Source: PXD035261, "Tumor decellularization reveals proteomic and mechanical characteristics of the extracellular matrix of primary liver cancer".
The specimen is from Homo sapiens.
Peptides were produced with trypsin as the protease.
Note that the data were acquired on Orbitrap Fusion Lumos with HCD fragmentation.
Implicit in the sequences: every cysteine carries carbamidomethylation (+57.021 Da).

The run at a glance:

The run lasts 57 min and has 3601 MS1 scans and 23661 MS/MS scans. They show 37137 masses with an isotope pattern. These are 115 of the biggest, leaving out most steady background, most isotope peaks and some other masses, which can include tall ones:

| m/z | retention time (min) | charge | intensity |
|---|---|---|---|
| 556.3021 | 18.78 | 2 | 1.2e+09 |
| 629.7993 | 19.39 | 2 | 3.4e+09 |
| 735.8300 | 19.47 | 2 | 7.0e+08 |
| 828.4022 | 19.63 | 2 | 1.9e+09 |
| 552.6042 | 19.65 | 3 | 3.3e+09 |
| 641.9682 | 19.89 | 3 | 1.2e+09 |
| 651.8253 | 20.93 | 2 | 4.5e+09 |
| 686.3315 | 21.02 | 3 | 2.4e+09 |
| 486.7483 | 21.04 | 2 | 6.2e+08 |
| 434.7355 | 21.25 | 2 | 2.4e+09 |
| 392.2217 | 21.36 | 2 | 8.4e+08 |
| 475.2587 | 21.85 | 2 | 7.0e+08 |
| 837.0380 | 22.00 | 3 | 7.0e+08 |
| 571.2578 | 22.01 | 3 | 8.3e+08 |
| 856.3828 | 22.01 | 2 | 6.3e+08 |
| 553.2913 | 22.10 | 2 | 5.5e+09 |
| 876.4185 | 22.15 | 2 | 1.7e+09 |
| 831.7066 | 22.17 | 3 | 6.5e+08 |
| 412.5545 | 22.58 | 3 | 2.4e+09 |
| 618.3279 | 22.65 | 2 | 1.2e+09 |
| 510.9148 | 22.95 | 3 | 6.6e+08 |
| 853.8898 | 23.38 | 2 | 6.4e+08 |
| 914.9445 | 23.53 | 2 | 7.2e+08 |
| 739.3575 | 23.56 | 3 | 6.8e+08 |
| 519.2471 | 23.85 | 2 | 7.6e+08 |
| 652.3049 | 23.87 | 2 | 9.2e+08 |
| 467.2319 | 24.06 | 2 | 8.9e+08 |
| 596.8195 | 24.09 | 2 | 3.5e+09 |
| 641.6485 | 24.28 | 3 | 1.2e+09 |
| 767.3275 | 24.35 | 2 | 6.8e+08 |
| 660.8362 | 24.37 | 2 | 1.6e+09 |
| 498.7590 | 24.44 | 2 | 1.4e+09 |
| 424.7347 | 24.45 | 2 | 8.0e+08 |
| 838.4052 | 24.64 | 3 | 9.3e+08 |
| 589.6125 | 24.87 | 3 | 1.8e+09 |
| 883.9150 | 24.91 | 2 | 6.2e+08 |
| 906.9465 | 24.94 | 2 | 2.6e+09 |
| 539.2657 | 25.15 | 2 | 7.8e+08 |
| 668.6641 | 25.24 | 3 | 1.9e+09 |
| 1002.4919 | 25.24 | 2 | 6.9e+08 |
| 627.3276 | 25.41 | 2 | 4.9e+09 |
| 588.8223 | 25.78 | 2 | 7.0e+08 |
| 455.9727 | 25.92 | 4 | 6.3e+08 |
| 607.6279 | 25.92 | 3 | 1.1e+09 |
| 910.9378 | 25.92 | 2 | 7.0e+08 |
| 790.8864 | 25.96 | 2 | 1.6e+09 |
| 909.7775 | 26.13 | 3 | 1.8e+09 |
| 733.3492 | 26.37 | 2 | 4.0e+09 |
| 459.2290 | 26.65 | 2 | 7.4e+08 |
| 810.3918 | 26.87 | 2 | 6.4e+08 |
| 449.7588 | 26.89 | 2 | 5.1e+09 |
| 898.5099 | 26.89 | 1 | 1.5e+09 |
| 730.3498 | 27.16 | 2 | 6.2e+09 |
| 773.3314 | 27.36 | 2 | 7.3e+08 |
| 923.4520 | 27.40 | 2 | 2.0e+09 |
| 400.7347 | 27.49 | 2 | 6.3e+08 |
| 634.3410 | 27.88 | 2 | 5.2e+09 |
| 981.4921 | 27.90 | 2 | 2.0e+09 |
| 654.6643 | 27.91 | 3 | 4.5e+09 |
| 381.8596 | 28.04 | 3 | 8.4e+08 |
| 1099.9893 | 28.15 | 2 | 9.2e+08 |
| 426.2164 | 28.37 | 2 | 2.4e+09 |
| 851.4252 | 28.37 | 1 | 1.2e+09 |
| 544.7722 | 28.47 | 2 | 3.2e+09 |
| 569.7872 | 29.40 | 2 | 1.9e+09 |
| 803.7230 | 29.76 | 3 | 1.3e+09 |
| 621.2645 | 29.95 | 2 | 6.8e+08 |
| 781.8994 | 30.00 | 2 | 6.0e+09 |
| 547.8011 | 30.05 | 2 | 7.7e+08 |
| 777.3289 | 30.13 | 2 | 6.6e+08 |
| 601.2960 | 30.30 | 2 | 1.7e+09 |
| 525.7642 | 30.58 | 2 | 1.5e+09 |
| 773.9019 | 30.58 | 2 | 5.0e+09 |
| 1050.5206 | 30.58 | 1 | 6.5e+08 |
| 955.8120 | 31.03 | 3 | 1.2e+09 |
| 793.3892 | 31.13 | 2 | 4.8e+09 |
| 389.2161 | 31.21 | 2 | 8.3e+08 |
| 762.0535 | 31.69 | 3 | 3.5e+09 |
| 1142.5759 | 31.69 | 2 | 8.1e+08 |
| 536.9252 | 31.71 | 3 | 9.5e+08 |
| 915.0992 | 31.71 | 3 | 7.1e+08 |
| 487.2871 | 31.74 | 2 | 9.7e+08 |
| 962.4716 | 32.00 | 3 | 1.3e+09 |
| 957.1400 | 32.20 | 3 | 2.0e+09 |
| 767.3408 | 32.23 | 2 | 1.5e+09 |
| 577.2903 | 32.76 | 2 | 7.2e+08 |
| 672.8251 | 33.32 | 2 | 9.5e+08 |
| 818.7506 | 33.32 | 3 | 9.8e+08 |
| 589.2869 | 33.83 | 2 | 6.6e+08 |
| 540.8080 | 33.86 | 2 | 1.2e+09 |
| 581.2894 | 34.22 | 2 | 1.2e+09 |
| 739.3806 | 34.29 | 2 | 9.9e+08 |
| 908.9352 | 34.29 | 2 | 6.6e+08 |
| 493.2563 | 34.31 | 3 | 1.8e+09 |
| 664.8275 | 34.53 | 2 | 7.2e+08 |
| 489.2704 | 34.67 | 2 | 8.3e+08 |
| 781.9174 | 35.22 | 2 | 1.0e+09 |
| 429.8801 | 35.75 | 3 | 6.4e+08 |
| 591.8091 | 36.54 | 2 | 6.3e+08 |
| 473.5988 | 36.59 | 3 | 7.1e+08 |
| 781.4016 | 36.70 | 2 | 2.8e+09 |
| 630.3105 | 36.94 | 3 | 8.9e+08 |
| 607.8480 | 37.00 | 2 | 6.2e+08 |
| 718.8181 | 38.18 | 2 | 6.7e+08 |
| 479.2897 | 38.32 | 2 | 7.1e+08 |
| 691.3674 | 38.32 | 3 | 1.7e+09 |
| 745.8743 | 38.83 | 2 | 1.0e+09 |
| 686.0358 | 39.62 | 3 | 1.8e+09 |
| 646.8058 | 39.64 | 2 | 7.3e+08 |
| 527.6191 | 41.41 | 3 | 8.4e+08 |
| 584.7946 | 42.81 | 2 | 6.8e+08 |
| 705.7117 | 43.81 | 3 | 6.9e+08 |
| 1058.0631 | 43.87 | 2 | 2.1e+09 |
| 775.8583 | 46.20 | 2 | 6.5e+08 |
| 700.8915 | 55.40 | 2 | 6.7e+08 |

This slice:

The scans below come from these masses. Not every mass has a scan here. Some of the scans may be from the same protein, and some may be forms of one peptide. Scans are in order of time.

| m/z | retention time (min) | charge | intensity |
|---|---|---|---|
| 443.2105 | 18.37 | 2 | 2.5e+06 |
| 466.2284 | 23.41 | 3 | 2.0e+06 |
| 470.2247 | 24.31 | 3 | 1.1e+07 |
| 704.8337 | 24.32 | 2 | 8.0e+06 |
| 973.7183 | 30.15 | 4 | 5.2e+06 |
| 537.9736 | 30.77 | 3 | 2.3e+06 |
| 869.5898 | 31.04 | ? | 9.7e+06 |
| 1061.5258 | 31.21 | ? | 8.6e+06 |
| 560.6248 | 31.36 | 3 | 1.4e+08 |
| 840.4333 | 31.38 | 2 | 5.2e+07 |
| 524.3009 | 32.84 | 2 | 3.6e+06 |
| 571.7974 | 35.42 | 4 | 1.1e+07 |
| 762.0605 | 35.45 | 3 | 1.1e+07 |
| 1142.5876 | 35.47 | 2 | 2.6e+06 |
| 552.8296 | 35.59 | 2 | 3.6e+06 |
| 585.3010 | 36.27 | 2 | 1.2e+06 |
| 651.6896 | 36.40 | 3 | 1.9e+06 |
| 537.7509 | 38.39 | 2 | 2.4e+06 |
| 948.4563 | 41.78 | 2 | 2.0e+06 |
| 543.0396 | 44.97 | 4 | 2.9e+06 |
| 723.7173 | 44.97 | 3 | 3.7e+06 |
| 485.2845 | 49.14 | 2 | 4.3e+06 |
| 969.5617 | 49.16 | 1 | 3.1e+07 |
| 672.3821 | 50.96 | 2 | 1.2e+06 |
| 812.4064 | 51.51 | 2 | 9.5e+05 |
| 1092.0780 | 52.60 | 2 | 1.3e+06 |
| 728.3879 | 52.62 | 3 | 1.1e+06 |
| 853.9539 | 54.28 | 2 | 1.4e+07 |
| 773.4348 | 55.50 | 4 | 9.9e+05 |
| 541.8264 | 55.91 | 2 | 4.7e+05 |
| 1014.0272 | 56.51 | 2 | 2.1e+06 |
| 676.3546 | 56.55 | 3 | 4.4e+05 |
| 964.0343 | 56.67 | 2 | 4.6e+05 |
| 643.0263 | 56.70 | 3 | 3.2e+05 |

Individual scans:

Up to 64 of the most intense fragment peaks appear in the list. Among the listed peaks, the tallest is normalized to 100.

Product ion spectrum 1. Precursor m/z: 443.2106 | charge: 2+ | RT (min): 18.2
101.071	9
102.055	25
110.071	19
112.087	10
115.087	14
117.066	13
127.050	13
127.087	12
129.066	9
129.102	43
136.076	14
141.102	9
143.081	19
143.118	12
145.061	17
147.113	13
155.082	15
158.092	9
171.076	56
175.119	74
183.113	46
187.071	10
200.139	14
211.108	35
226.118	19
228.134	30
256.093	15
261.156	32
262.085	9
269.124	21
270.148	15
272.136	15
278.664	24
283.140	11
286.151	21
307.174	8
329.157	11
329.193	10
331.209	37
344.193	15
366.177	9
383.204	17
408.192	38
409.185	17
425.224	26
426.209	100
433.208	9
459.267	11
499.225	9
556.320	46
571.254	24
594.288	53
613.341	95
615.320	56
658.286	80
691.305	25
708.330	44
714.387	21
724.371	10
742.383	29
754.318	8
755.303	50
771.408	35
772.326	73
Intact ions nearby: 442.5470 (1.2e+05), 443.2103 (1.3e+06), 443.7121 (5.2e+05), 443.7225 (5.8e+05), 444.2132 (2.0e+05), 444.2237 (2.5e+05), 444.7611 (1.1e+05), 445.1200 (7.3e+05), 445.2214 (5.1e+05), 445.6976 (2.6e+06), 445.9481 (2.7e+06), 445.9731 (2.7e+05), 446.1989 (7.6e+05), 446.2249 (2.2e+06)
Labelled peaks: y1 at 147.113 | y2 at 261.156 | y3 at 408.192 | y4 at 571.254 | y5 at 658.286 | y6 at 772.326 | b2 at 228.134 | y1-H2O at 129.102 | y3-CH4SO at 344.193 | y5-CH4SO at 594.288 | y6-CH4SO at 708.330 | y6-H2O at 754.318 | y6-NH3 at 755.303 | b2-NH3 at 211.108 | a2 at 200.139 | imm Y at 136.076
Sequence: LNSYM(ox)NK - 0.99

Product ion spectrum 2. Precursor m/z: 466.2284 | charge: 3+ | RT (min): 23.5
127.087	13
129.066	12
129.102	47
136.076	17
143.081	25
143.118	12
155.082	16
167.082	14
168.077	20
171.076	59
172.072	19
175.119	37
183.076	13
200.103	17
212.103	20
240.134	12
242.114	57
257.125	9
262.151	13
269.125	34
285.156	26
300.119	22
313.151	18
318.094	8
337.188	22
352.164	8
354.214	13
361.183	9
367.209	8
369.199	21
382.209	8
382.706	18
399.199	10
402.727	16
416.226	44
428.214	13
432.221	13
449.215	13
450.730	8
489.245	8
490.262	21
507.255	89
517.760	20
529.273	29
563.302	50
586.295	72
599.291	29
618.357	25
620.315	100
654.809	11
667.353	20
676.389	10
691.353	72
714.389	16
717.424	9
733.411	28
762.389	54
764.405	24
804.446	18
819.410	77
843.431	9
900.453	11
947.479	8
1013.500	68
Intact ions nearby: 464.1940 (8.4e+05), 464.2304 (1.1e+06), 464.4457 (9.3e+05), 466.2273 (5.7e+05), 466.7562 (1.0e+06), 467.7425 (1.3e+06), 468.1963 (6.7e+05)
Labelled peaks: y1 at 175.119 | y2 at 262.151 | y4 at 490.262 | y5 at 618.357 | y6 at 717.424 | y8 at 947.479 | y9++ at 517.760 | y10++ at 599.291 | b2 at 200.103 | y11-NH3++ at 654.809 | b2-NH3 at 183.076 | imm Y at 136.076
Sequence: AQYSDDVKVESR - 0.90

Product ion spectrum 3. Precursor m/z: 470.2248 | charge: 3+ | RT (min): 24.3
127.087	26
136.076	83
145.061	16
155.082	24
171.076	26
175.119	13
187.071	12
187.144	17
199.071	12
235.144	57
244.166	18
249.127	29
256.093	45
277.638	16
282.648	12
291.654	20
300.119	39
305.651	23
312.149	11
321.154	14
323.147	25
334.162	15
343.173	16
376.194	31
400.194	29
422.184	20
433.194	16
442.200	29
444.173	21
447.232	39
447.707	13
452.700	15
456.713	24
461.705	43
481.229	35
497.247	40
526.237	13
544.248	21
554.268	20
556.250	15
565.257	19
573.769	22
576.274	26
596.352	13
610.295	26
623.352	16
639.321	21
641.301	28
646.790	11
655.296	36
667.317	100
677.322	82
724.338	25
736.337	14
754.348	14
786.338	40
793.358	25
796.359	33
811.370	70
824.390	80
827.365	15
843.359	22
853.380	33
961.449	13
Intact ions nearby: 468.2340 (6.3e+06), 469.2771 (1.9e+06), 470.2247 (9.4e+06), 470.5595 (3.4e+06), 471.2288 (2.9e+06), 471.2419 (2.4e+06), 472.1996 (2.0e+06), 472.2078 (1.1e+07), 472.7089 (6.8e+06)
Labelled peaks: y1 at 175.119 | y4 at 376.194 | y5 at 447.232 | y6 at 576.274 | y7 at 677.322 | y8 at 824.390 | y9 at 961.449 | y9++ at 481.229 | y11++ at 573.769 | y12++ at 655.296 | y12-NH3++ at 646.790 | b11-H2O++ at 565.257 | a2 at 235.144 | ANH internal at 323.147 | imm Y at 136.076
Sequence: VYANHFTEAGGSR - 0.99

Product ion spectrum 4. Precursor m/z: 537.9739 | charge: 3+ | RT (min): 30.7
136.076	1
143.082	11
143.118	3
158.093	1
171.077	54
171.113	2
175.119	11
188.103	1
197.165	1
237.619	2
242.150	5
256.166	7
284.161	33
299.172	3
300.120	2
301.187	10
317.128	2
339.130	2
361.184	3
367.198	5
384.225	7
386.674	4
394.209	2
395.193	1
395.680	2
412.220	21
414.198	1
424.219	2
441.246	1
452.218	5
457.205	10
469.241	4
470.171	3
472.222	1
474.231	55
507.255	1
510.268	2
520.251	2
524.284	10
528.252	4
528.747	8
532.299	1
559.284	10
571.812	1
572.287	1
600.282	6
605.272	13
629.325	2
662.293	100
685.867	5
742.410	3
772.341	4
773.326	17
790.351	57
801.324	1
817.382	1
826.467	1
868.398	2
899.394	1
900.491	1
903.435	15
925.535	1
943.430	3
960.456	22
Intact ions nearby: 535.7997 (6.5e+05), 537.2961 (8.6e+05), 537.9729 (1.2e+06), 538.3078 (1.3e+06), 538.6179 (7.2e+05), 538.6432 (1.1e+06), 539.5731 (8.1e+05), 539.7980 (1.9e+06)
Labelled peaks: y1 at 175.119 | y5 at 559.284 | y8 at 900.491 | y10++ at 571.812 | y11++ at 629.325 | y12++ at 685.867 | y13++ at 742.410 | b7 at 826.467 | b8 at 925.535 | y1-NH3 at 158.093 | precursor-NH3+++ at 532.299
Sequence: KIIDELNVKPEGTR - 0.90

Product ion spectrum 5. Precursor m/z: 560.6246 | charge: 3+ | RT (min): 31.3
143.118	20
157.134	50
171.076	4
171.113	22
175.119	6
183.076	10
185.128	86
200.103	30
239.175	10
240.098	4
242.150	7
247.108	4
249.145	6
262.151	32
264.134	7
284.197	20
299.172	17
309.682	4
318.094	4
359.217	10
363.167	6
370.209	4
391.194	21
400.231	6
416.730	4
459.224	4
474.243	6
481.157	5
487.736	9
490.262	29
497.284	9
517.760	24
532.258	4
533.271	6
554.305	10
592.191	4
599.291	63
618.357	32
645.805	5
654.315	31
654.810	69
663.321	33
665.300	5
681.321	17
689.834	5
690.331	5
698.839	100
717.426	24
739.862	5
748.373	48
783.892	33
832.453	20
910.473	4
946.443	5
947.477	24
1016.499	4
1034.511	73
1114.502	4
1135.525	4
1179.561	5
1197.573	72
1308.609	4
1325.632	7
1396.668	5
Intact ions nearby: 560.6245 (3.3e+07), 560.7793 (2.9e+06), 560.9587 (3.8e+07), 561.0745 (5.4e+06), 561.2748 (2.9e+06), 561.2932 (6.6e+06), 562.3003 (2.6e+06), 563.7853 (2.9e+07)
Relative to scan 2, the neutral mass is about 283.19 Da heavier. The peaks in common include that scan's y1, y2, y4, y5, y6, y8, y9++ and y10++.
Labelled peaks: y1 at 175.119 | y2 at 262.151 | y3 at 391.194 | y4 at 490.262 | y5 at 618.357 | y5++ at 309.682 | y6 at 717.426 | y6++ at 359.217 | y7 at 832.453 | y7++ at 416.730 | y8 at 947.477 | y8++ at 474.243 | y9 at 1034.511 | y9++ at 517.760 | y10 at 1197.573 | y10++ at 599.291 | y11 at 1325.632 | y11++ at 663.321 | y12 at 1396.668 | y12++ at 698.839 | y13++ at 748.373 | y14++ at 783.892 | b2 at 185.128 | b3 at 284.197 | y9-H2O at 1016.499 | y10-H2O at 1179.561 | y11-NH3 at 1308.609 | y11-H2O++ at 654.315 | y11-NH3++ at 654.810 | y12-H2O++ at 689.834 | y12-NH3++ at 690.331 | y13-NH3++ at 739.862 | a2 at 157.134 | AV-CO internal at 143.118 | AV internal at 171.113 | AQ internal at 200.103 | AVA internal at 242.150 | VAQ internal at 299.172 | SDD internal at 318.094 | AQY internal at 363.167 | AVAQ internal at 370.209 | YSDD internal at 481.157
Sequence: IAVAQYSDDVKVESR - 0.99

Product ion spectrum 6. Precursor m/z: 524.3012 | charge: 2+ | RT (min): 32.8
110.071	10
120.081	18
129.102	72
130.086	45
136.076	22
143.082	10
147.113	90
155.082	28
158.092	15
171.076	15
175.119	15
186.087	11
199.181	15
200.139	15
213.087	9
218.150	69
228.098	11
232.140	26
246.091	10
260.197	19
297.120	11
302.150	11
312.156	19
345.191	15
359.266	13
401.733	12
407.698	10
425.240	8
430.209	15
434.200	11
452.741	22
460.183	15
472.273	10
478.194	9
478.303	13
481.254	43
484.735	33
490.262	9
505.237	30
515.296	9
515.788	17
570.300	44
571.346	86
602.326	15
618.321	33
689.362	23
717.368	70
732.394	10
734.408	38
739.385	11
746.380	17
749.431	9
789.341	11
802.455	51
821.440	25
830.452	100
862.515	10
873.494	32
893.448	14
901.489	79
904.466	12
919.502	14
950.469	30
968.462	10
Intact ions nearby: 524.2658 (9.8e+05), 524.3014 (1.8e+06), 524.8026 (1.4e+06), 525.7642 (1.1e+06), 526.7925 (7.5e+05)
Labelled peaks: y1 at 147.113 | y2 at 218.150 | y4 at 478.303 | y6 at 749.431 | y7 at 862.515 | b2 at 186.087 | b5 at 570.300 | b6 at 717.368 | b7 at 830.452 | b8 at 901.489 | y1-H2O at 129.102 | y1-NH3 at 130.086 | y2-H2O at 200.139 | a2 at 158.092 | a7 at 802.455 | a8 at 873.494 | precursor-H2O++ at 515.296 | precursor-NH3++ at 515.788 | imm F at 120.081
Sequence: NAIRDFIAK - 0.99

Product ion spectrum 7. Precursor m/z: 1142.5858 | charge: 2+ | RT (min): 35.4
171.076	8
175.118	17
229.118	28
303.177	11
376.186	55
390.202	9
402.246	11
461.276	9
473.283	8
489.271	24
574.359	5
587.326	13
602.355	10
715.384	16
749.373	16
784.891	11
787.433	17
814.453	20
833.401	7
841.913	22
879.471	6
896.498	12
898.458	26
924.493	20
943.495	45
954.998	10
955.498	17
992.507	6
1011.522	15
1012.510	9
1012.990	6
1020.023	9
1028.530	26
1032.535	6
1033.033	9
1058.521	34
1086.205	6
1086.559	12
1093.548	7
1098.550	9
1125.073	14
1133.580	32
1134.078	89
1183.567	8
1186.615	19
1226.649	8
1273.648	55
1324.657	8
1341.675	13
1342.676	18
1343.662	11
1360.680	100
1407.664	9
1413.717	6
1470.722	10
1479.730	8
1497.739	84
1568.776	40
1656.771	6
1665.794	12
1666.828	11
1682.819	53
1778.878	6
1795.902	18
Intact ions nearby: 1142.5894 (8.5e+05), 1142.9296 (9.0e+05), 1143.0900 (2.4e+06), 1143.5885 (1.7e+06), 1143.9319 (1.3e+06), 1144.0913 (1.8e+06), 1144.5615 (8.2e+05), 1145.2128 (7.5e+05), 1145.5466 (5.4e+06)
Labelled peaks: y1 at 175.118 | y2 at 303.177 | y3 at 402.246 | y4 at 473.283 | y5 at 587.326 | y6 at 715.384 | y7 at 814.453 | y8 at 943.495 | y9 at 1058.521 | y10 at 1186.615 | y11 at 1273.648 | y12 at 1360.680 | y13 at 1497.739 | y13++ at 749.373 | y14 at 1568.776 | y14++ at 784.891 | y15 at 1682.819 | y15++ at 841.913 | y16 at 1795.902 | y16++ at 898.458 | y17++ at 954.998 | y18++ at 1028.530 | b2 at 229.118 | b3 at 376.186 | b4 at 489.271 | b5 at 602.355 | b7 at 787.433 | b8 at 924.493 | b9 at 1011.522 | b10 at 1098.550 | b11 at 1226.649 | b12 at 1341.675 | b13 at 1470.722 | y12-H2O at 1342.676 | y12-NH3 at 1343.662 | y13-H2O at 1479.730 | y15-NH3 at 1665.794 | y15-NH3++ at 833.401 | y16-NH3 at 1778.878 | y18-NH3++ at 1020.023 | b12-NH3 at 1324.657 | a4 at 461.276 | a5 at 574.359 | a8 at 896.498 | precursor-H2O++ at 1133.580 | precursor-NH3++ at 1134.078 | EFL internal at 390.202 | y17++ iso1 at 955.498
Sequence: VEFLLNAHSSKDEVQNAVQR - 0.99

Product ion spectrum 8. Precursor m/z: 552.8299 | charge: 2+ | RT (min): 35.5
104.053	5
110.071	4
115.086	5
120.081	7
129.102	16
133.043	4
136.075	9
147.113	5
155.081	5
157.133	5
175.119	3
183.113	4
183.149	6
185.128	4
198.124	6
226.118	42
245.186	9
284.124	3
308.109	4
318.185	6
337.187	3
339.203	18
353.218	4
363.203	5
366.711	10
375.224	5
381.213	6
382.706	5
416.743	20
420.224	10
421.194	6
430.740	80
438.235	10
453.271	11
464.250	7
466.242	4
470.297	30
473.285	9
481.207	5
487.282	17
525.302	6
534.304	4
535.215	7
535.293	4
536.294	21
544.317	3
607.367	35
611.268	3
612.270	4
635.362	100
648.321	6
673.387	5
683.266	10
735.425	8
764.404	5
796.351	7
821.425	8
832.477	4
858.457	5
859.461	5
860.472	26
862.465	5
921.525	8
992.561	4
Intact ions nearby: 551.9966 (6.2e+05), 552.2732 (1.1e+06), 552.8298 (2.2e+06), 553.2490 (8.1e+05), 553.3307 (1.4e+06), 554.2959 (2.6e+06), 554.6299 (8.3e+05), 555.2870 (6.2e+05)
Labelled peaks: y2 at 245.186 | y4 at 470.297 | b4 at 536.294 | b5 at 635.362 | b5++ at 318.185 | b6++ at 366.711 | b7 at 860.472 | b7++ at 430.740 | b8++ at 487.282 | y4-NH3 at 453.271 | a5 at 607.367 | a7 at 832.477 | precursor-NH3++ at 544.317 | PQ-CO internal at 198.124 | PQ internal at 226.118 | PQL internal at 339.203 | imm H at 110.071
Sequence: IREHVPQLL - 0.95

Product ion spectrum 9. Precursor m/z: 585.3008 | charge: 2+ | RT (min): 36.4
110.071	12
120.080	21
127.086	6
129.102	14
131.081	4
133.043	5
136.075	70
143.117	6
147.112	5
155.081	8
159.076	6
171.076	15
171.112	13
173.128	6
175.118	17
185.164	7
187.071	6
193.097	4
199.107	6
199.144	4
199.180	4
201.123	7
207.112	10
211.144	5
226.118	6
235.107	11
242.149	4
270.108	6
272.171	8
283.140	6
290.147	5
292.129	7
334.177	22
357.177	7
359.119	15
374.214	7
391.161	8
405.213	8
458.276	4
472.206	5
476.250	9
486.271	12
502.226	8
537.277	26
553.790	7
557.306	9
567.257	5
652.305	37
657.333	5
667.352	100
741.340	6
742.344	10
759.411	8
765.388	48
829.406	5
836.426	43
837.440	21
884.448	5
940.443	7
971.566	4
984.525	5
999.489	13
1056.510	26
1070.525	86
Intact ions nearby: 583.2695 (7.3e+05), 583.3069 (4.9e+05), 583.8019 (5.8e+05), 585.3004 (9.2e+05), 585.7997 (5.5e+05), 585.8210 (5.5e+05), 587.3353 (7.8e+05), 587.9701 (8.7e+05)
Labelled peaks: y1 at 175.118 | y3 at 374.214 | y4 at 537.277 | y5 at 652.305 | y6 at 765.388 | y7 at 836.426 | y8 at 999.489 | y9 at 1056.510 | b2 at 171.112 | b3 at 334.177 | b4 at 405.213 | a2 at 143.117 | GYA internal at 292.129 | imm Y at 136.075
Sequence: LGYALDYAQR - 0.99

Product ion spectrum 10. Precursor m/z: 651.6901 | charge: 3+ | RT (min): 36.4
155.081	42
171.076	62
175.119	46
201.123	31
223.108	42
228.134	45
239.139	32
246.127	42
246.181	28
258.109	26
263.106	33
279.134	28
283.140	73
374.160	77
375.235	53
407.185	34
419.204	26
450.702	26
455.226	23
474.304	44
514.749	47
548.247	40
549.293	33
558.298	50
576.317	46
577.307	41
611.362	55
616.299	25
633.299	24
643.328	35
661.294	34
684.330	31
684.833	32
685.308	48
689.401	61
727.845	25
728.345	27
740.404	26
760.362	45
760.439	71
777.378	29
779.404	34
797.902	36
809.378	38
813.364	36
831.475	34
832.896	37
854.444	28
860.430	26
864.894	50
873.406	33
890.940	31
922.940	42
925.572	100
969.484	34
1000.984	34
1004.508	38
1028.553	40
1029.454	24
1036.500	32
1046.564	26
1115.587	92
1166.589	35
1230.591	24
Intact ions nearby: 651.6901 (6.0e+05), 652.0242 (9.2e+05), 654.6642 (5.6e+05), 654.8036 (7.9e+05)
Labelled peaks: y2 at 246.181 | y8 at 925.572 | b3 at 419.204 | b4 at 548.247 | b5 at 685.308 | b6 at 813.364 | b6++ at 407.185 | b7++ at 450.702 | b8++ at 514.749 | b13++ at 797.902 | b14++ at 854.444
Sequence: RFDEHQSKPEILNLVK - 0.99

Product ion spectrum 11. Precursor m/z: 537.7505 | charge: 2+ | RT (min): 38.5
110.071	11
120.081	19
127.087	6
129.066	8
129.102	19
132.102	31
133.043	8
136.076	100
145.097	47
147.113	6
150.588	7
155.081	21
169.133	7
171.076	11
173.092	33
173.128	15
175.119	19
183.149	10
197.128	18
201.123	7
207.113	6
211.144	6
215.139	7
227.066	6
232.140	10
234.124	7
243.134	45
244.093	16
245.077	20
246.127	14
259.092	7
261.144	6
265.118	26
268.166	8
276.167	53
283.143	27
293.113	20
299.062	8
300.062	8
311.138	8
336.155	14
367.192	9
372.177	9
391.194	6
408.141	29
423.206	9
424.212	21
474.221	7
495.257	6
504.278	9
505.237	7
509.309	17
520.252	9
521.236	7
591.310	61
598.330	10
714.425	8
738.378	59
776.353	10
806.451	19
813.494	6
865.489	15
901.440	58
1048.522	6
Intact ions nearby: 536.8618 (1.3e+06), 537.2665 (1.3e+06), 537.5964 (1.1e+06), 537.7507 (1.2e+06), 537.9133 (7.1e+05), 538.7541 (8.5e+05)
Labelled peaks: y1 at 132.102 | y2 at 261.144 | b2 at 129.066 | b3 at 244.093 | y2-H2O at 243.134 | y3-H2O at 372.177
Sequence: GADQAELEEI - 0.55

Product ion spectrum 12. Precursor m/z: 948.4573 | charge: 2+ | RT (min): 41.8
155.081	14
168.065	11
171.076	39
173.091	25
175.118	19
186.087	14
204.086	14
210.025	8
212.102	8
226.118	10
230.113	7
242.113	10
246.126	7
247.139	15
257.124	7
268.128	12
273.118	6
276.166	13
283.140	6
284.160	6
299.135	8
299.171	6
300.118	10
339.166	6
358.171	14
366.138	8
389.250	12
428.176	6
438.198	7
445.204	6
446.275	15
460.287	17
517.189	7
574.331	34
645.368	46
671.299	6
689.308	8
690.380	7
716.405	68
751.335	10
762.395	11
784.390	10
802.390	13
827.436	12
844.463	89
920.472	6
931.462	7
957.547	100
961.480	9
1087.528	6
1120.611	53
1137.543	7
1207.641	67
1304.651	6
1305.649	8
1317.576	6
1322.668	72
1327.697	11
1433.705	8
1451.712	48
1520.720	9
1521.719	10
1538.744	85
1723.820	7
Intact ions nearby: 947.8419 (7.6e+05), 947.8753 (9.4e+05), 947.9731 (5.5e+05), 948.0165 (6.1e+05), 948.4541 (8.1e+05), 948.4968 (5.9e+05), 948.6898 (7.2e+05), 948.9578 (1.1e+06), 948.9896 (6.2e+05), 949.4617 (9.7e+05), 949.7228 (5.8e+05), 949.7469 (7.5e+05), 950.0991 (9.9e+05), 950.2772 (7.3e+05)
Labelled peaks: y1 at 175.118 | y2 at 276.166 | y3 at 389.250 | y4 at 460.287 | y5 at 574.331 | y6 at 645.368 | y7 at 716.405 | y8 at 844.463 | y9 at 957.547 | y10 at 1120.611 | y11 at 1207.641 | y12 at 1322.668 | y13 at 1451.712 | y14 at 1538.744 | y16 at 1723.820 | b2 at 173.091 | b3 at 230.113 | b4 at 358.171 | b5 at 445.204 | y8-NH3 at 827.436 | y12-H2O at 1304.651 | y12-NH3 at 1305.649 | y13-H2O at 1433.705 | y14-H2O at 1520.720 | y14-NH3 at 1521.719 | b2-H2O at 155.081 | b3-H2O at 212.102 | b5-NH3 at 428.176 | GQ internal at 186.087 | AGQ internal at 257.124 | GQS internal at 273.118 | NAL internal at 299.171
Sequence: TAGQSEDSYLQAANALTR - 0.99

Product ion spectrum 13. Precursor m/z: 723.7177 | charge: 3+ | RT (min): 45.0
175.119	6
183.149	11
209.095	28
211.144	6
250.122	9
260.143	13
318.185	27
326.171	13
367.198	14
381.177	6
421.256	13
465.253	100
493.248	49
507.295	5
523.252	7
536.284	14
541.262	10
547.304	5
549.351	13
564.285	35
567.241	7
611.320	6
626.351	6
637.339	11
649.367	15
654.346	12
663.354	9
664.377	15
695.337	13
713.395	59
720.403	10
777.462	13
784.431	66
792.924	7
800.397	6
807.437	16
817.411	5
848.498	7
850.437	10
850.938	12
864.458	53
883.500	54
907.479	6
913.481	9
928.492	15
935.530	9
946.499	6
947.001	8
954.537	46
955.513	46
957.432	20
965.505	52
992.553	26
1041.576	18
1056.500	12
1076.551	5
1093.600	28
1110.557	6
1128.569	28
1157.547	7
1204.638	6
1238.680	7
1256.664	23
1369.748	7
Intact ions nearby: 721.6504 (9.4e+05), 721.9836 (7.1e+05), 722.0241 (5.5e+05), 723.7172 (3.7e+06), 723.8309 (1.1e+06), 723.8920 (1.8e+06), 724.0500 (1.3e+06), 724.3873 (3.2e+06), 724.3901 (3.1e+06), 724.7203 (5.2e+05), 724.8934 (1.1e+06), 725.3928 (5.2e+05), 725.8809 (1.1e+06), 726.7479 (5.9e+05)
Labelled peaks: y1 at 175.119 | y3 at 421.256 | y4 at 536.284 | y5 at 649.367 | y6 at 720.403 | y7 at 807.437 | y8 at 864.458 | y9 at 965.505 | y10 at 1128.569 | y18++ at 955.513 | y18+++ at 637.339 | b2 at 260.143 | b6 at 713.395 | b9 at 928.492 | b10 at 1041.576 | b11 at 1204.638 | y10-H2O at 1110.557 | y18-H2O++ at 946.499 | PLD internal at 326.171 | PLDGSA internal at 541.262 | y18-H2O++ iso1 at 947.001
Sequence: KMKPLDGSALYTGSALDFVR - 0.98

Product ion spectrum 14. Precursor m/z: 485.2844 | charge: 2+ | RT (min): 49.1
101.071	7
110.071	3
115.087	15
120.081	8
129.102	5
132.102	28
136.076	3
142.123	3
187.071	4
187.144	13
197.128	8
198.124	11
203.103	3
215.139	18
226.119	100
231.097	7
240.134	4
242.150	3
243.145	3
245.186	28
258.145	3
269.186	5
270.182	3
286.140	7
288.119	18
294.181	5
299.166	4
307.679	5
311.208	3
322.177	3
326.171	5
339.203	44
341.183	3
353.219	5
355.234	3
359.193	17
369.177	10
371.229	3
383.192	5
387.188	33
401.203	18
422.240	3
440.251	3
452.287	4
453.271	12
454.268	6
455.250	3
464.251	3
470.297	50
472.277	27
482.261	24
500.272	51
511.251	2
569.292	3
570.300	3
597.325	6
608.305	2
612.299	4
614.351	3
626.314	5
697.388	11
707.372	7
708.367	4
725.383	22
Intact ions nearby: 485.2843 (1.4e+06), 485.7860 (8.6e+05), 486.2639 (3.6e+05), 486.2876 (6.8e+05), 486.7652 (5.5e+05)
Labelled peaks: y1 at 132.102 | y2 at 245.186 | y4 at 470.297 | b2 at 215.139 | b4 at 401.203 | b5 at 500.272 | b6 at 597.325 | b7 at 725.383 | y3-H2O at 355.234 | y4-H2O at 452.287 | y4-NH3 at 453.271 | b2-H2O at 197.128 | b3-H2O at 326.171 | b4-H2O at 383.192 | b5-H2O at 482.261 | b7-H2O at 707.372 | a2 at 187.144 | a5 at 472.277 | a7 at 697.388 | EG internal at 187.071 | PQ-CO internal at 198.124 | TE-CO internal at 203.103 | PQ internal at 226.119 | TE internal at 231.097 | QL internal at 242.150 | EGV internal at 286.140 | TEG internal at 288.119 | PQL internal at 339.203 | TEGV internal at 387.188 | imm Q at 101.071
Sequence: ITEGVPQLL - 0.99

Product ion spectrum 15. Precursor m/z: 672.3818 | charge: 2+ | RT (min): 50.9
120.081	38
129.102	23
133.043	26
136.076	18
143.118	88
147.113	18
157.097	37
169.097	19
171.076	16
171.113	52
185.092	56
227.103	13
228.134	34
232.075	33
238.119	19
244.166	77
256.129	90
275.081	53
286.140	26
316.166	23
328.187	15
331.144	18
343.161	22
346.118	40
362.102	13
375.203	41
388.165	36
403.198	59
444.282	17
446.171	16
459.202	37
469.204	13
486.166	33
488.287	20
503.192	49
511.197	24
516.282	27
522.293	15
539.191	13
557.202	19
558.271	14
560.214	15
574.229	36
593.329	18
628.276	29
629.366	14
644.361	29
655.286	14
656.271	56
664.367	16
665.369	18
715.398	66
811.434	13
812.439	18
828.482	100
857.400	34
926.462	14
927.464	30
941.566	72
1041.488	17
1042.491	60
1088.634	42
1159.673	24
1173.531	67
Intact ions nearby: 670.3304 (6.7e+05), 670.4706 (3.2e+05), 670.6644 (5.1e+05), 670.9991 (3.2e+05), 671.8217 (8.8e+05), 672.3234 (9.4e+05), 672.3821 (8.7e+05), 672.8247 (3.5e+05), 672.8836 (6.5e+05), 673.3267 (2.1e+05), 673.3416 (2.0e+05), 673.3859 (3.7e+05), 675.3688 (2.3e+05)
Labelled peaks: y1 at 147.113 | y2 at 244.166 | y4 at 444.282 | y6 at 644.361 | y7 at 715.398 | y8 at 828.482 | y9 at 941.566 | y10 at 1088.634 | y11 at 1159.673 | b2 at 185.092 | b3 at 256.129 | b4 at 403.198 | b5 at 516.282 | b6 at 629.366 | y1-H2O at 129.102 | b3-H2O at 238.119 | a2 at 157.097 | a3 at 228.134 | a4 at 375.203 | a5 at 488.287 | PAF internal at 316.166 | imm F at 120.081
Sequence: SPAFILAAESLPK - 0.99

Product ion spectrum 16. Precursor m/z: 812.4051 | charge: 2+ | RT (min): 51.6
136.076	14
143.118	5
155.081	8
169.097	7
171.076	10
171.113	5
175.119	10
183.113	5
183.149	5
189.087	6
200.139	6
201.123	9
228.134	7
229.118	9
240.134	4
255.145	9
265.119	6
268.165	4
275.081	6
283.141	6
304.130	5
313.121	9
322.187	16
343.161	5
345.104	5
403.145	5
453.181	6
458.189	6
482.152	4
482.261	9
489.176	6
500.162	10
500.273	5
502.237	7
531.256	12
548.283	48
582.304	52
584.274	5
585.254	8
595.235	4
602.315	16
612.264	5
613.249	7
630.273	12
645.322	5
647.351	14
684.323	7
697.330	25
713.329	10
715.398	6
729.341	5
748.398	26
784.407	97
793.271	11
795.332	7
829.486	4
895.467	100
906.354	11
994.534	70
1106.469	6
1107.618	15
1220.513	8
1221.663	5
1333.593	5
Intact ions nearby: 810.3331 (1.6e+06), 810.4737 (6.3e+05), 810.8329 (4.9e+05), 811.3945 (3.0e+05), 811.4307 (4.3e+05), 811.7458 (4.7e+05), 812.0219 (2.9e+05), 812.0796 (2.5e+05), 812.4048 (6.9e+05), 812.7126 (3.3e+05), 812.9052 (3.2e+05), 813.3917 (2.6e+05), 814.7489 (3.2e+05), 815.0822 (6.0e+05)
Labelled peaks: y1 at 175.119 | y2 at 322.187 | y4 at 548.283 | y5 at 647.351 | y6 at 748.398 | y7 at 895.467 | y8 at 994.534 | y9 at 1107.618 | y10 at 1221.663 | b4 at 403.145 | b6 at 630.273 | b7 at 729.341 | y4-NH3 at 531.256 | b2-H2O at 155.081 | b5-NH3 at 500.162 | b6-H2O at 612.264 | b6-NH3 at 613.249 | TV-H2O internal at 183.113 | NL-CO internal at 200.139 | TV internal at 201.123 | NL internal at 228.134 | DNL internal at 343.161 | DDN internal at 345.104 | DDNL internal at 458.189
Sequence: ATDDNLVFTVPEFR - 0.99

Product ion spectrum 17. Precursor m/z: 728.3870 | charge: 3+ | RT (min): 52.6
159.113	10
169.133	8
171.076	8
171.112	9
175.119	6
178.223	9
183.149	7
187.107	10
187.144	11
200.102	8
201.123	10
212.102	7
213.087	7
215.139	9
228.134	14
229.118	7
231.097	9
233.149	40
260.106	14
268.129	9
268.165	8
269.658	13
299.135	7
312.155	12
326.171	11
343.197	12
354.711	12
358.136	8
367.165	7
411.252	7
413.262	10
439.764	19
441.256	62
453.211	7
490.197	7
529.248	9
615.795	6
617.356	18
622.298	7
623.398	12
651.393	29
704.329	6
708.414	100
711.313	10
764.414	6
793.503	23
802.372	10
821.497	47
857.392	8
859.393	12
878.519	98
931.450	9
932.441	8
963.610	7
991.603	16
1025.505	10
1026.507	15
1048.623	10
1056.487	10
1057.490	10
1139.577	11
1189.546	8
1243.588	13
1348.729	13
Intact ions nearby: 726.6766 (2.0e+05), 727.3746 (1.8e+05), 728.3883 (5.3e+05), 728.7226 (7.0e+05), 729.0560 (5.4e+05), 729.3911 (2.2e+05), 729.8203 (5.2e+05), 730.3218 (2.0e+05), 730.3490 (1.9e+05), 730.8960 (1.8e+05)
Labelled peaks: y2 at 233.149 | b5 at 441.256 | b6++ at 269.658 | b7 at 651.393 | b8 at 708.414 | b8++ at 354.711 | b9 at 821.497 | b9++ at 411.252 | b10 at 878.519 | b10++ at 439.764 | b11 at 991.603 | b12 at 1048.623 | b14++ at 617.356 | b15 at 1348.729 | y2-H2O at 215.139 | y3-H2O at 343.197 | y6-H2O at 704.329 | y8-H2O at 932.441 | a5 at 413.262 | a7 at 623.398 | a9 at 793.503 | a11 at 963.610 | AV internal at 171.112 | DI-CO internal at 201.123 | TE-H2O internal at 213.087 | GAV internal at 228.134 | DI internal at 229.118 | TE internal at 231.097 | MQ internal at 260.106 | AVP internal at 268.165 | GNAD internal at 358.136 | TEMQ internal at 490.197
Sequence: RGGAVPIGIGIGNADITEMQTI - 0.99

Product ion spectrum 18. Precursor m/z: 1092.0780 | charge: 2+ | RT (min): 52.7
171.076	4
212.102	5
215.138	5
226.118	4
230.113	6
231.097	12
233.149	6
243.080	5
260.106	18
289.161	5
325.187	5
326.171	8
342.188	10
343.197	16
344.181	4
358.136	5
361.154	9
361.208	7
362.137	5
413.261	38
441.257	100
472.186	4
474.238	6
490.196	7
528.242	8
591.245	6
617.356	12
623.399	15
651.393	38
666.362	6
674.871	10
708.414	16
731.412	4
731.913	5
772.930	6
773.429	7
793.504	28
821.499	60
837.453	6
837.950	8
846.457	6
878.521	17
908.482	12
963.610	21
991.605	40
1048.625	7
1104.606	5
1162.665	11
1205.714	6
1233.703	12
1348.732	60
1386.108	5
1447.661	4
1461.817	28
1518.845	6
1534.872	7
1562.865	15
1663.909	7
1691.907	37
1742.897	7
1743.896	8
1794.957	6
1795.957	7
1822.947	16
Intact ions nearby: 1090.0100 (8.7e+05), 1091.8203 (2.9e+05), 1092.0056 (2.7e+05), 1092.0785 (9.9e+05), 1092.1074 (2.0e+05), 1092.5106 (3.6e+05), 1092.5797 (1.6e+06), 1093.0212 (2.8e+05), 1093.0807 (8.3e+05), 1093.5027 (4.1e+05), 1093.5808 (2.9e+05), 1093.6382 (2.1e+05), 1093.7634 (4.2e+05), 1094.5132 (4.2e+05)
The same neutral mass as scan 17, in a different charge state and at about the same time. Shared peaks include scan 17's b8, b9, b10, b11, b12, b14++, b15 and y2.
Labelled peaks: y2 at 233.149 | y3 at 361.208 | y17 at 1742.897 | b4 at 342.188 | b5 at 441.257 | b7 at 651.393 | b8 at 708.414 | b9 at 821.499 | b10 at 878.521 | b11 at 991.605 | b12 at 1048.625 | b13 at 1162.665 | b14 at 1233.703 | b14++ at 617.356 | b15 at 1348.732 | b15++ at 674.871 | b16 at 1461.817 | b16++ at 731.412 | b17 at 1562.865 | b18 at 1691.907 | b18++ at 846.457 | b19 at 1822.947 | y2-H2O at 215.138 | y3-H2O at 343.197 | y3-NH3 at 344.181 | y4-H2O at 474.238 | b15-NH3++ at 666.362 | b17-H2O++ at 772.930 | b17-NH3++ at 773.429 | b18-H2O++ at 837.453 | b18-NH3++ at 837.950 | a5 at 413.261 | a7 at 623.399 | a9 at 793.504 | a11 at 963.610 | a14 at 1205.714 | a17 at 1534.872 | a18 at 1663.909 | a19 at 1794.957 | QT-H2O internal at 212.102 | QT internal at 230.113 | TE internal at 231.097 | MQ internal at 260.106 | GAVP internal at 325.187 | GNAD internal at 358.136 | MQT internal at 361.154 | TEM internal at 362.137 | TEMQ internal at 490.196 | b16++ iso1 at 731.913 | y17 iso1 at 1743.896 | a19 iso1 at 1795.957
Sequence: RGGAVPIGIGIGNADITEMQTI - 0.99

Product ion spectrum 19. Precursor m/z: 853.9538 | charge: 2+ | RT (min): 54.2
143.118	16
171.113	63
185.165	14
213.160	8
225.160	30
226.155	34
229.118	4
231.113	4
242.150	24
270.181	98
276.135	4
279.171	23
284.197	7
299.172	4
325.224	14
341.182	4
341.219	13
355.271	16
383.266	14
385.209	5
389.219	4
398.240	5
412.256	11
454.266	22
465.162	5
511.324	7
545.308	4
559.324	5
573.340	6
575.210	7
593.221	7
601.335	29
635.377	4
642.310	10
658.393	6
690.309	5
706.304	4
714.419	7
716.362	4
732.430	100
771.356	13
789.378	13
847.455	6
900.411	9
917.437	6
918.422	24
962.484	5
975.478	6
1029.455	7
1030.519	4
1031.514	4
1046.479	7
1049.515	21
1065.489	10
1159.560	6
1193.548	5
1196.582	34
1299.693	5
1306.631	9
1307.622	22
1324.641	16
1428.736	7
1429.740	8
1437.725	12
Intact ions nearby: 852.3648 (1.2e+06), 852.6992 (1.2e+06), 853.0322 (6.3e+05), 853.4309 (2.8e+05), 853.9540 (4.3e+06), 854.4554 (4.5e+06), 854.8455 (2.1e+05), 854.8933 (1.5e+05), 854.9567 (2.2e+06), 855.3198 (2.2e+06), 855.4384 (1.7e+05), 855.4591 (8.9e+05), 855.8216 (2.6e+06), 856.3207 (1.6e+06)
Labelled peaks: y2 at 279.171 | y5 at 635.377 | y6 at 732.430 | y7 at 847.455 | y8 at 962.484 | y9 at 1049.515 | y10 at 1196.582 | y11 at 1324.641 | y12 at 1437.725 | b2 at 171.113 | b3 at 270.181 | b4 at 383.266 | b5 at 511.324 | b6 at 658.393 | b9 at 975.478 | b12 at 1299.693 | b13 at 1428.736 | y6-H2O at 714.419 | y9-H2O at 1031.514 | y11-H2O at 1306.631 | y11-NH3 at 1307.622 | a2 at 143.118 | a4 at 355.271 | VI-CO internal at 185.165 | VI internal at 213.160 | PK internal at 226.155 | VE internal at 229.118 | IQ internal at 242.150 | QF internal at 276.135 | AVI internal at 284.197 | PKV internal at 325.224 | DPK internal at 341.182 | VIQ internal at 341.219 | IQF internal at 389.219 | AVIQ internal at 412.256 | PKVE internal at 454.266 | FSDD internal at 465.162 | PKVEF internal at 601.335 | b13 iso1 at 1429.740
Sequence: VAVIQFSDDPKVEFL - 0.99

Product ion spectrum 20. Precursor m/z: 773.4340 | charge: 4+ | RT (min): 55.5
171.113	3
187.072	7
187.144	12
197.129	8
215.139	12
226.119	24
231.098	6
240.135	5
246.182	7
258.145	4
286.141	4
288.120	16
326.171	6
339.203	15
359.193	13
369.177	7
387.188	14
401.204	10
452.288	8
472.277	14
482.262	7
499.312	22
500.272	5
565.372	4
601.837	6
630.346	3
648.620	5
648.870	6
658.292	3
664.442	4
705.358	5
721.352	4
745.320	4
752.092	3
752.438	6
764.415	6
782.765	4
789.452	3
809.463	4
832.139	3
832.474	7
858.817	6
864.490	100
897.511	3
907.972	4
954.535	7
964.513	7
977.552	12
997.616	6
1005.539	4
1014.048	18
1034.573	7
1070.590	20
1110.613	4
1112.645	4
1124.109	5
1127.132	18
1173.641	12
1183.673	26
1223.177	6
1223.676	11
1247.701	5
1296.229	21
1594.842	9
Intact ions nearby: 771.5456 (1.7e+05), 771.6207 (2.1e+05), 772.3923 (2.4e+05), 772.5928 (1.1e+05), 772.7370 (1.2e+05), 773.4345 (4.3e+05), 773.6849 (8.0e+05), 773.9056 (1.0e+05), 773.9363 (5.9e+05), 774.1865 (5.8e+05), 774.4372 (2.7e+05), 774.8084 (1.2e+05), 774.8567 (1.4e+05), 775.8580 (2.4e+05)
Relative to scan 14, the neutral mass is about 2121.15 Da heavier. Shared peaks include scan 14's b2, b4 and b5.
Labelled peaks: y2 at 246.182 | y9 at 997.616 | y9++ at 499.312 | y10 at 1112.645 | y14++ at 764.415 | y17++ at 907.972 | y18++ at 964.513 | y19++ at 1014.048 | y20++ at 1070.590 | y21++ at 1127.132 | y22++ at 1183.673 | y22+++ at 789.452 | y23++ at 1247.701 | y23+++ at 832.139 | y24++ at 1296.229 | y24+++ at 864.490 | y25+++ at 897.511 | b2 at 215.139 | b4 at 401.204 | b5 at 500.272 | y19-NH3++ at 1005.539 | b2-H2O at 197.129 | b3-H2O at 326.171 | b5-H2O at 482.262 | a2 at 187.144 | a5 at 472.277 | EG internal at 187.072 | PQ internal at 226.119 | TE internal at 231.098 | EGV internal at 286.141 | TEG internal at 288.120 | PQL internal at 339.203 | TEGV internal at 387.188 | PQLL internal at 452.288 | PQLLI internal at 565.372 | PQLLIV internal at 664.442 | y23+++ iso1 at 832.474
Sequence: ITEGVPQLLIVLTADRSGDDVRNPSVVVK - 0.99

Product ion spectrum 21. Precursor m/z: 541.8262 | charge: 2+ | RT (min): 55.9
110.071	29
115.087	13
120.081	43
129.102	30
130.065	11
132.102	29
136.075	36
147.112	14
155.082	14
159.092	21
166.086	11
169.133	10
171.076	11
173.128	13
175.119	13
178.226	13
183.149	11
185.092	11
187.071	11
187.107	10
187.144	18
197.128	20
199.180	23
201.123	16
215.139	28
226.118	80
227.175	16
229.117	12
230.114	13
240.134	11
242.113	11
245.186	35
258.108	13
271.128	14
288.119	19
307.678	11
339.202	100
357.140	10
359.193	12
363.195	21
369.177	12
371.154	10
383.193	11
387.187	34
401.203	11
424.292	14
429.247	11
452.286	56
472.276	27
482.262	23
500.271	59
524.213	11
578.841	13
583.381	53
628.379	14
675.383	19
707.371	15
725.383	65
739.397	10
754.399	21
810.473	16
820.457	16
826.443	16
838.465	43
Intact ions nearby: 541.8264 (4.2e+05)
Relative to scan 14, the neutral mass is about 113.08 Da heavier. The peaks in common include scan 14's b2, b4, b5, b7, y1 and y2. Shifted by that mass: that scan's y4 to 583.381 (y5 here).
Labelled peaks: y1 at 132.102 | y2 at 245.186 | y5 at 583.381 | b2 at 215.139 | b4 at 401.203 | b5 at 500.271 | b7 at 725.383 | b8 at 838.465 | y2-H2O at 227.175 | b2-H2O at 197.128 | b4-H2O at 383.193 | b5-H2O at 482.262 | b7-H2O at 707.371 | b8-H2O at 820.457 | a2 at 187.144 | a5 at 472.276 | a8 at 810.473 | TEG internal at 288.119 | PQL internal at 339.202 | TEGV internal at 387.187 | PQLL internal at 452.286
Sequence: ITEGVPQLLI - 0.99

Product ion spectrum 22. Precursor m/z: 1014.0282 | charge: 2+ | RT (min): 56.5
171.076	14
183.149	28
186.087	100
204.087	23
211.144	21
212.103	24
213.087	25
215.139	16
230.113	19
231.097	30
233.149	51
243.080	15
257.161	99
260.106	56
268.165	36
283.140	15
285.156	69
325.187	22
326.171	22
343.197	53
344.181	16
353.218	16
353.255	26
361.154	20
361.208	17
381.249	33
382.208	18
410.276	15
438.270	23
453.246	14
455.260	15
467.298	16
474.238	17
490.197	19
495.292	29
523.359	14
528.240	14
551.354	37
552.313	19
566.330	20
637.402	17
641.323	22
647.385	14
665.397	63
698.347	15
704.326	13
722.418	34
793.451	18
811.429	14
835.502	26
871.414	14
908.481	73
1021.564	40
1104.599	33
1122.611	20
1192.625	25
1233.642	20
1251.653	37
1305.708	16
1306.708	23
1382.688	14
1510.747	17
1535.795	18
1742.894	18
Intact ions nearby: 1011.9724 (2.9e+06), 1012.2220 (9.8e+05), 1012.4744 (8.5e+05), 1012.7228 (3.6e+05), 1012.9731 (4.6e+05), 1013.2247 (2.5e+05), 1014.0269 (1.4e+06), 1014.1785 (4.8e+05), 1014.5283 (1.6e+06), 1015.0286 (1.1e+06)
Against scan 17, the neutral mass is about 156.10 Da lighter. The peaks in common include that scan's y2. Moved by the same mass: scan 17's b5 to 285.156 (b4 here), b7 to 495.292 (b6 here), b8 to 552.313 (b7 here), b9 to 665.397 (b8 here), b10 to 722.418 (b9 here).
Labelled peaks: y2 at 233.149 | y3 at 361.208 | y17 at 1742.894 | b3 at 186.087 | b4 at 285.156 | b5 at 382.208 | b6 at 495.292 | b7 at 552.313 | b8 at 665.397 | b9 at 722.418 | b10 at 835.502 | b14 at 1192.625 | b15 at 1305.708 | b17 at 1535.795 | y2-H2O at 215.139 | y3-H2O at 343.197 | y3-NH3 at 344.181 | y4-H2O at 474.238 | y6-H2O at 704.326 | b8-H2O at 647.385 | a4 at 257.161 | a6 at 467.298 | a8 at 637.402 | AVP internal at 268.165 | GAVP internal at 325.187 | MQT internal at 361.154 | AVPI internal at 381.249 | PIGIG internal at 438.270 | TEMQ internal at 490.197 | PIGIGI internal at 551.354 | b15 iso1 at 1306.708
Sequence: GGAVPIGIGIGNADITEMQTI - 0.99

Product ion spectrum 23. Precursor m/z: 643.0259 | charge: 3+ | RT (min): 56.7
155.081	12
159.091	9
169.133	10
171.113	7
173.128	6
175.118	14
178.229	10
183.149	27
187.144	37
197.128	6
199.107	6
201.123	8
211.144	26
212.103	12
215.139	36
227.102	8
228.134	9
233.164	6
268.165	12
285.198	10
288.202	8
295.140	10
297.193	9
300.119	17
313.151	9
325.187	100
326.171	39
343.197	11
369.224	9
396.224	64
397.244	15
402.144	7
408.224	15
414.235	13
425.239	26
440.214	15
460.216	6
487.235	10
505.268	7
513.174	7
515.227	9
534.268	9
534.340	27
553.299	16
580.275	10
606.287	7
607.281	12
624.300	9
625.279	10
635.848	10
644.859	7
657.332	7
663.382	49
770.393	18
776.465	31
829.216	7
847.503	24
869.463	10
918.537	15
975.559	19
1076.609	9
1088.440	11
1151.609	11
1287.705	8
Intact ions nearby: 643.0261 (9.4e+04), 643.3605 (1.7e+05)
Labelled peaks: y1 at 175.118 | y2 at 288.202 | y4 at 534.340 | y5 at 663.382 | y6 at 776.465 | y7 at 847.503 | y8 at 918.537 | y9 at 975.559 | y10 at 1076.609 | y12 at 1287.705 | b2 at 215.139 | b13 at 1151.609 | y12-NH3++ at 635.848 | b2-H2O at 197.128 | a2 at 187.144 | GGP internal at 212.103 | LGG internal at 228.134 | TPN-H2O internal at 295.140 | TPN internal at 313.151 | LGGP internal at 325.187
Sequence: TLLGGPTPNTGAALEFVLR - 0.99

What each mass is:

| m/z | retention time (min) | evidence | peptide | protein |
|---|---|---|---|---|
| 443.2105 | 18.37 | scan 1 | LNSYM(ox)NK | COL6A3 |
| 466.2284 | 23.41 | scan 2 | AQYSDDVKVESR | COL6A3 |
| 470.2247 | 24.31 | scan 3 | VYANHFTEAGGSR | COL6A3 |
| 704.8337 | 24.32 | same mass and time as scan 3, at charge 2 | VYANHFTEAGGSR | COL6A3 |
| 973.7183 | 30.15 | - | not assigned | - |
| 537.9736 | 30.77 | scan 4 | KIIDELNVKPEGTR | COL6A3 |
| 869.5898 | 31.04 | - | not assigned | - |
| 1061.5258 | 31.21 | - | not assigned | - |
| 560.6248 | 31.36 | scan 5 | IAVAQYSDDVKVESR | COL6A3 |
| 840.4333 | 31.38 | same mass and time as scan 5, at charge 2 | IAVAQYSDDVKVESR | COL6A3 |
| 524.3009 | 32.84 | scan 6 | NAIRDFIAK | COL6A3 |
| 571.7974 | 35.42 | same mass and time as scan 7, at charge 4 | VEFLLNAHSSKDEVQNAVQR | COL6A3 |
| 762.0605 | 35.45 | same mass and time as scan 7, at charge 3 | VEFLLNAHSSKDEVQNAVQR | COL6A3 |
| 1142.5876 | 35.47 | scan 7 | VEFLLNAHSSKDEVQNAVQR | COL6A3 |
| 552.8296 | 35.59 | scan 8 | IREHVPQLL | COL6A3 |
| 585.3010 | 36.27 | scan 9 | LGYALDYAQR | COL6A3 |
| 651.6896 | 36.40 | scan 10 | RFDEHQSKPEILNLVK | COL6A3 |
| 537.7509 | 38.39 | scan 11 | GADQAELEEI (uncertain) | COL6A3, if the peptide is right |
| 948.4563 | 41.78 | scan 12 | TAGQSEDSYLQAANALTR | COL6A3 |
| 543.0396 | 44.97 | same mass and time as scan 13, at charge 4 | KMKPLDGSALYTGSALDFVR | COL6A3 |
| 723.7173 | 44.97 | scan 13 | KMKPLDGSALYTGSALDFVR | COL6A3 |
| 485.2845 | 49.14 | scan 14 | ITEGVPQLL | COL6A3 |
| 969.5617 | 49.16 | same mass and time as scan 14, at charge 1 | ITEGVPQLL | COL6A3 |
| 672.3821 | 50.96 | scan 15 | SPAFILAAESLPK | COL6A3 |
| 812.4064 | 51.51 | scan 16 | ATDDNLVFTVPEFR | COL6A3 |
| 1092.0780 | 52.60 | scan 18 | RGGAVPIGIGIGNADITEMQTI | COL6A3 |
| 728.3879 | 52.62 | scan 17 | RGGAVPIGIGIGNADITEMQTI | COL6A3 |
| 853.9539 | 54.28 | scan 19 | VAVIQFSDDPKVEFL | COL6A3 |
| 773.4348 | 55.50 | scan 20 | ITEGVPQLLIVLTADRSGDDVRNPSVVVK | COL6A3 |
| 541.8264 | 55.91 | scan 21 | ITEGVPQLLI | COL6A3 |
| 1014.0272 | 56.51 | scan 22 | GGAVPIGIGIGNADITEMQTI | COL6A3 |
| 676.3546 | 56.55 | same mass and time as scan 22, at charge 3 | GGAVPIGIGIGNADITEMQTI | COL6A3 |
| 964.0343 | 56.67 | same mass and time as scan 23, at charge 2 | TLLGGPTPNTGAALEFVLR | COL6A3 |
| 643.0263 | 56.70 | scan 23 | TLLGGPTPNTGAALEFVLR | COL6A3 |

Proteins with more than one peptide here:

- Scans 1, 2, 3, 4, 5, 6, 7, 8, 9, 10, 12, 13, 14, 15, 16, 17, 18, 19, 20, 21, 22 and 23: 21 peptides of Collagen alpha-3(VI) chain (COL6A3, P12111). These scans cover residues 393-406, 462-470, 514-533, 726-747, 751-768, 861-904, 916-925, 989-1001, 1082-1088, 1099-1117, 1128-1178 and 1271-1301 of its 3177 residues. Scan 11 may belong here too.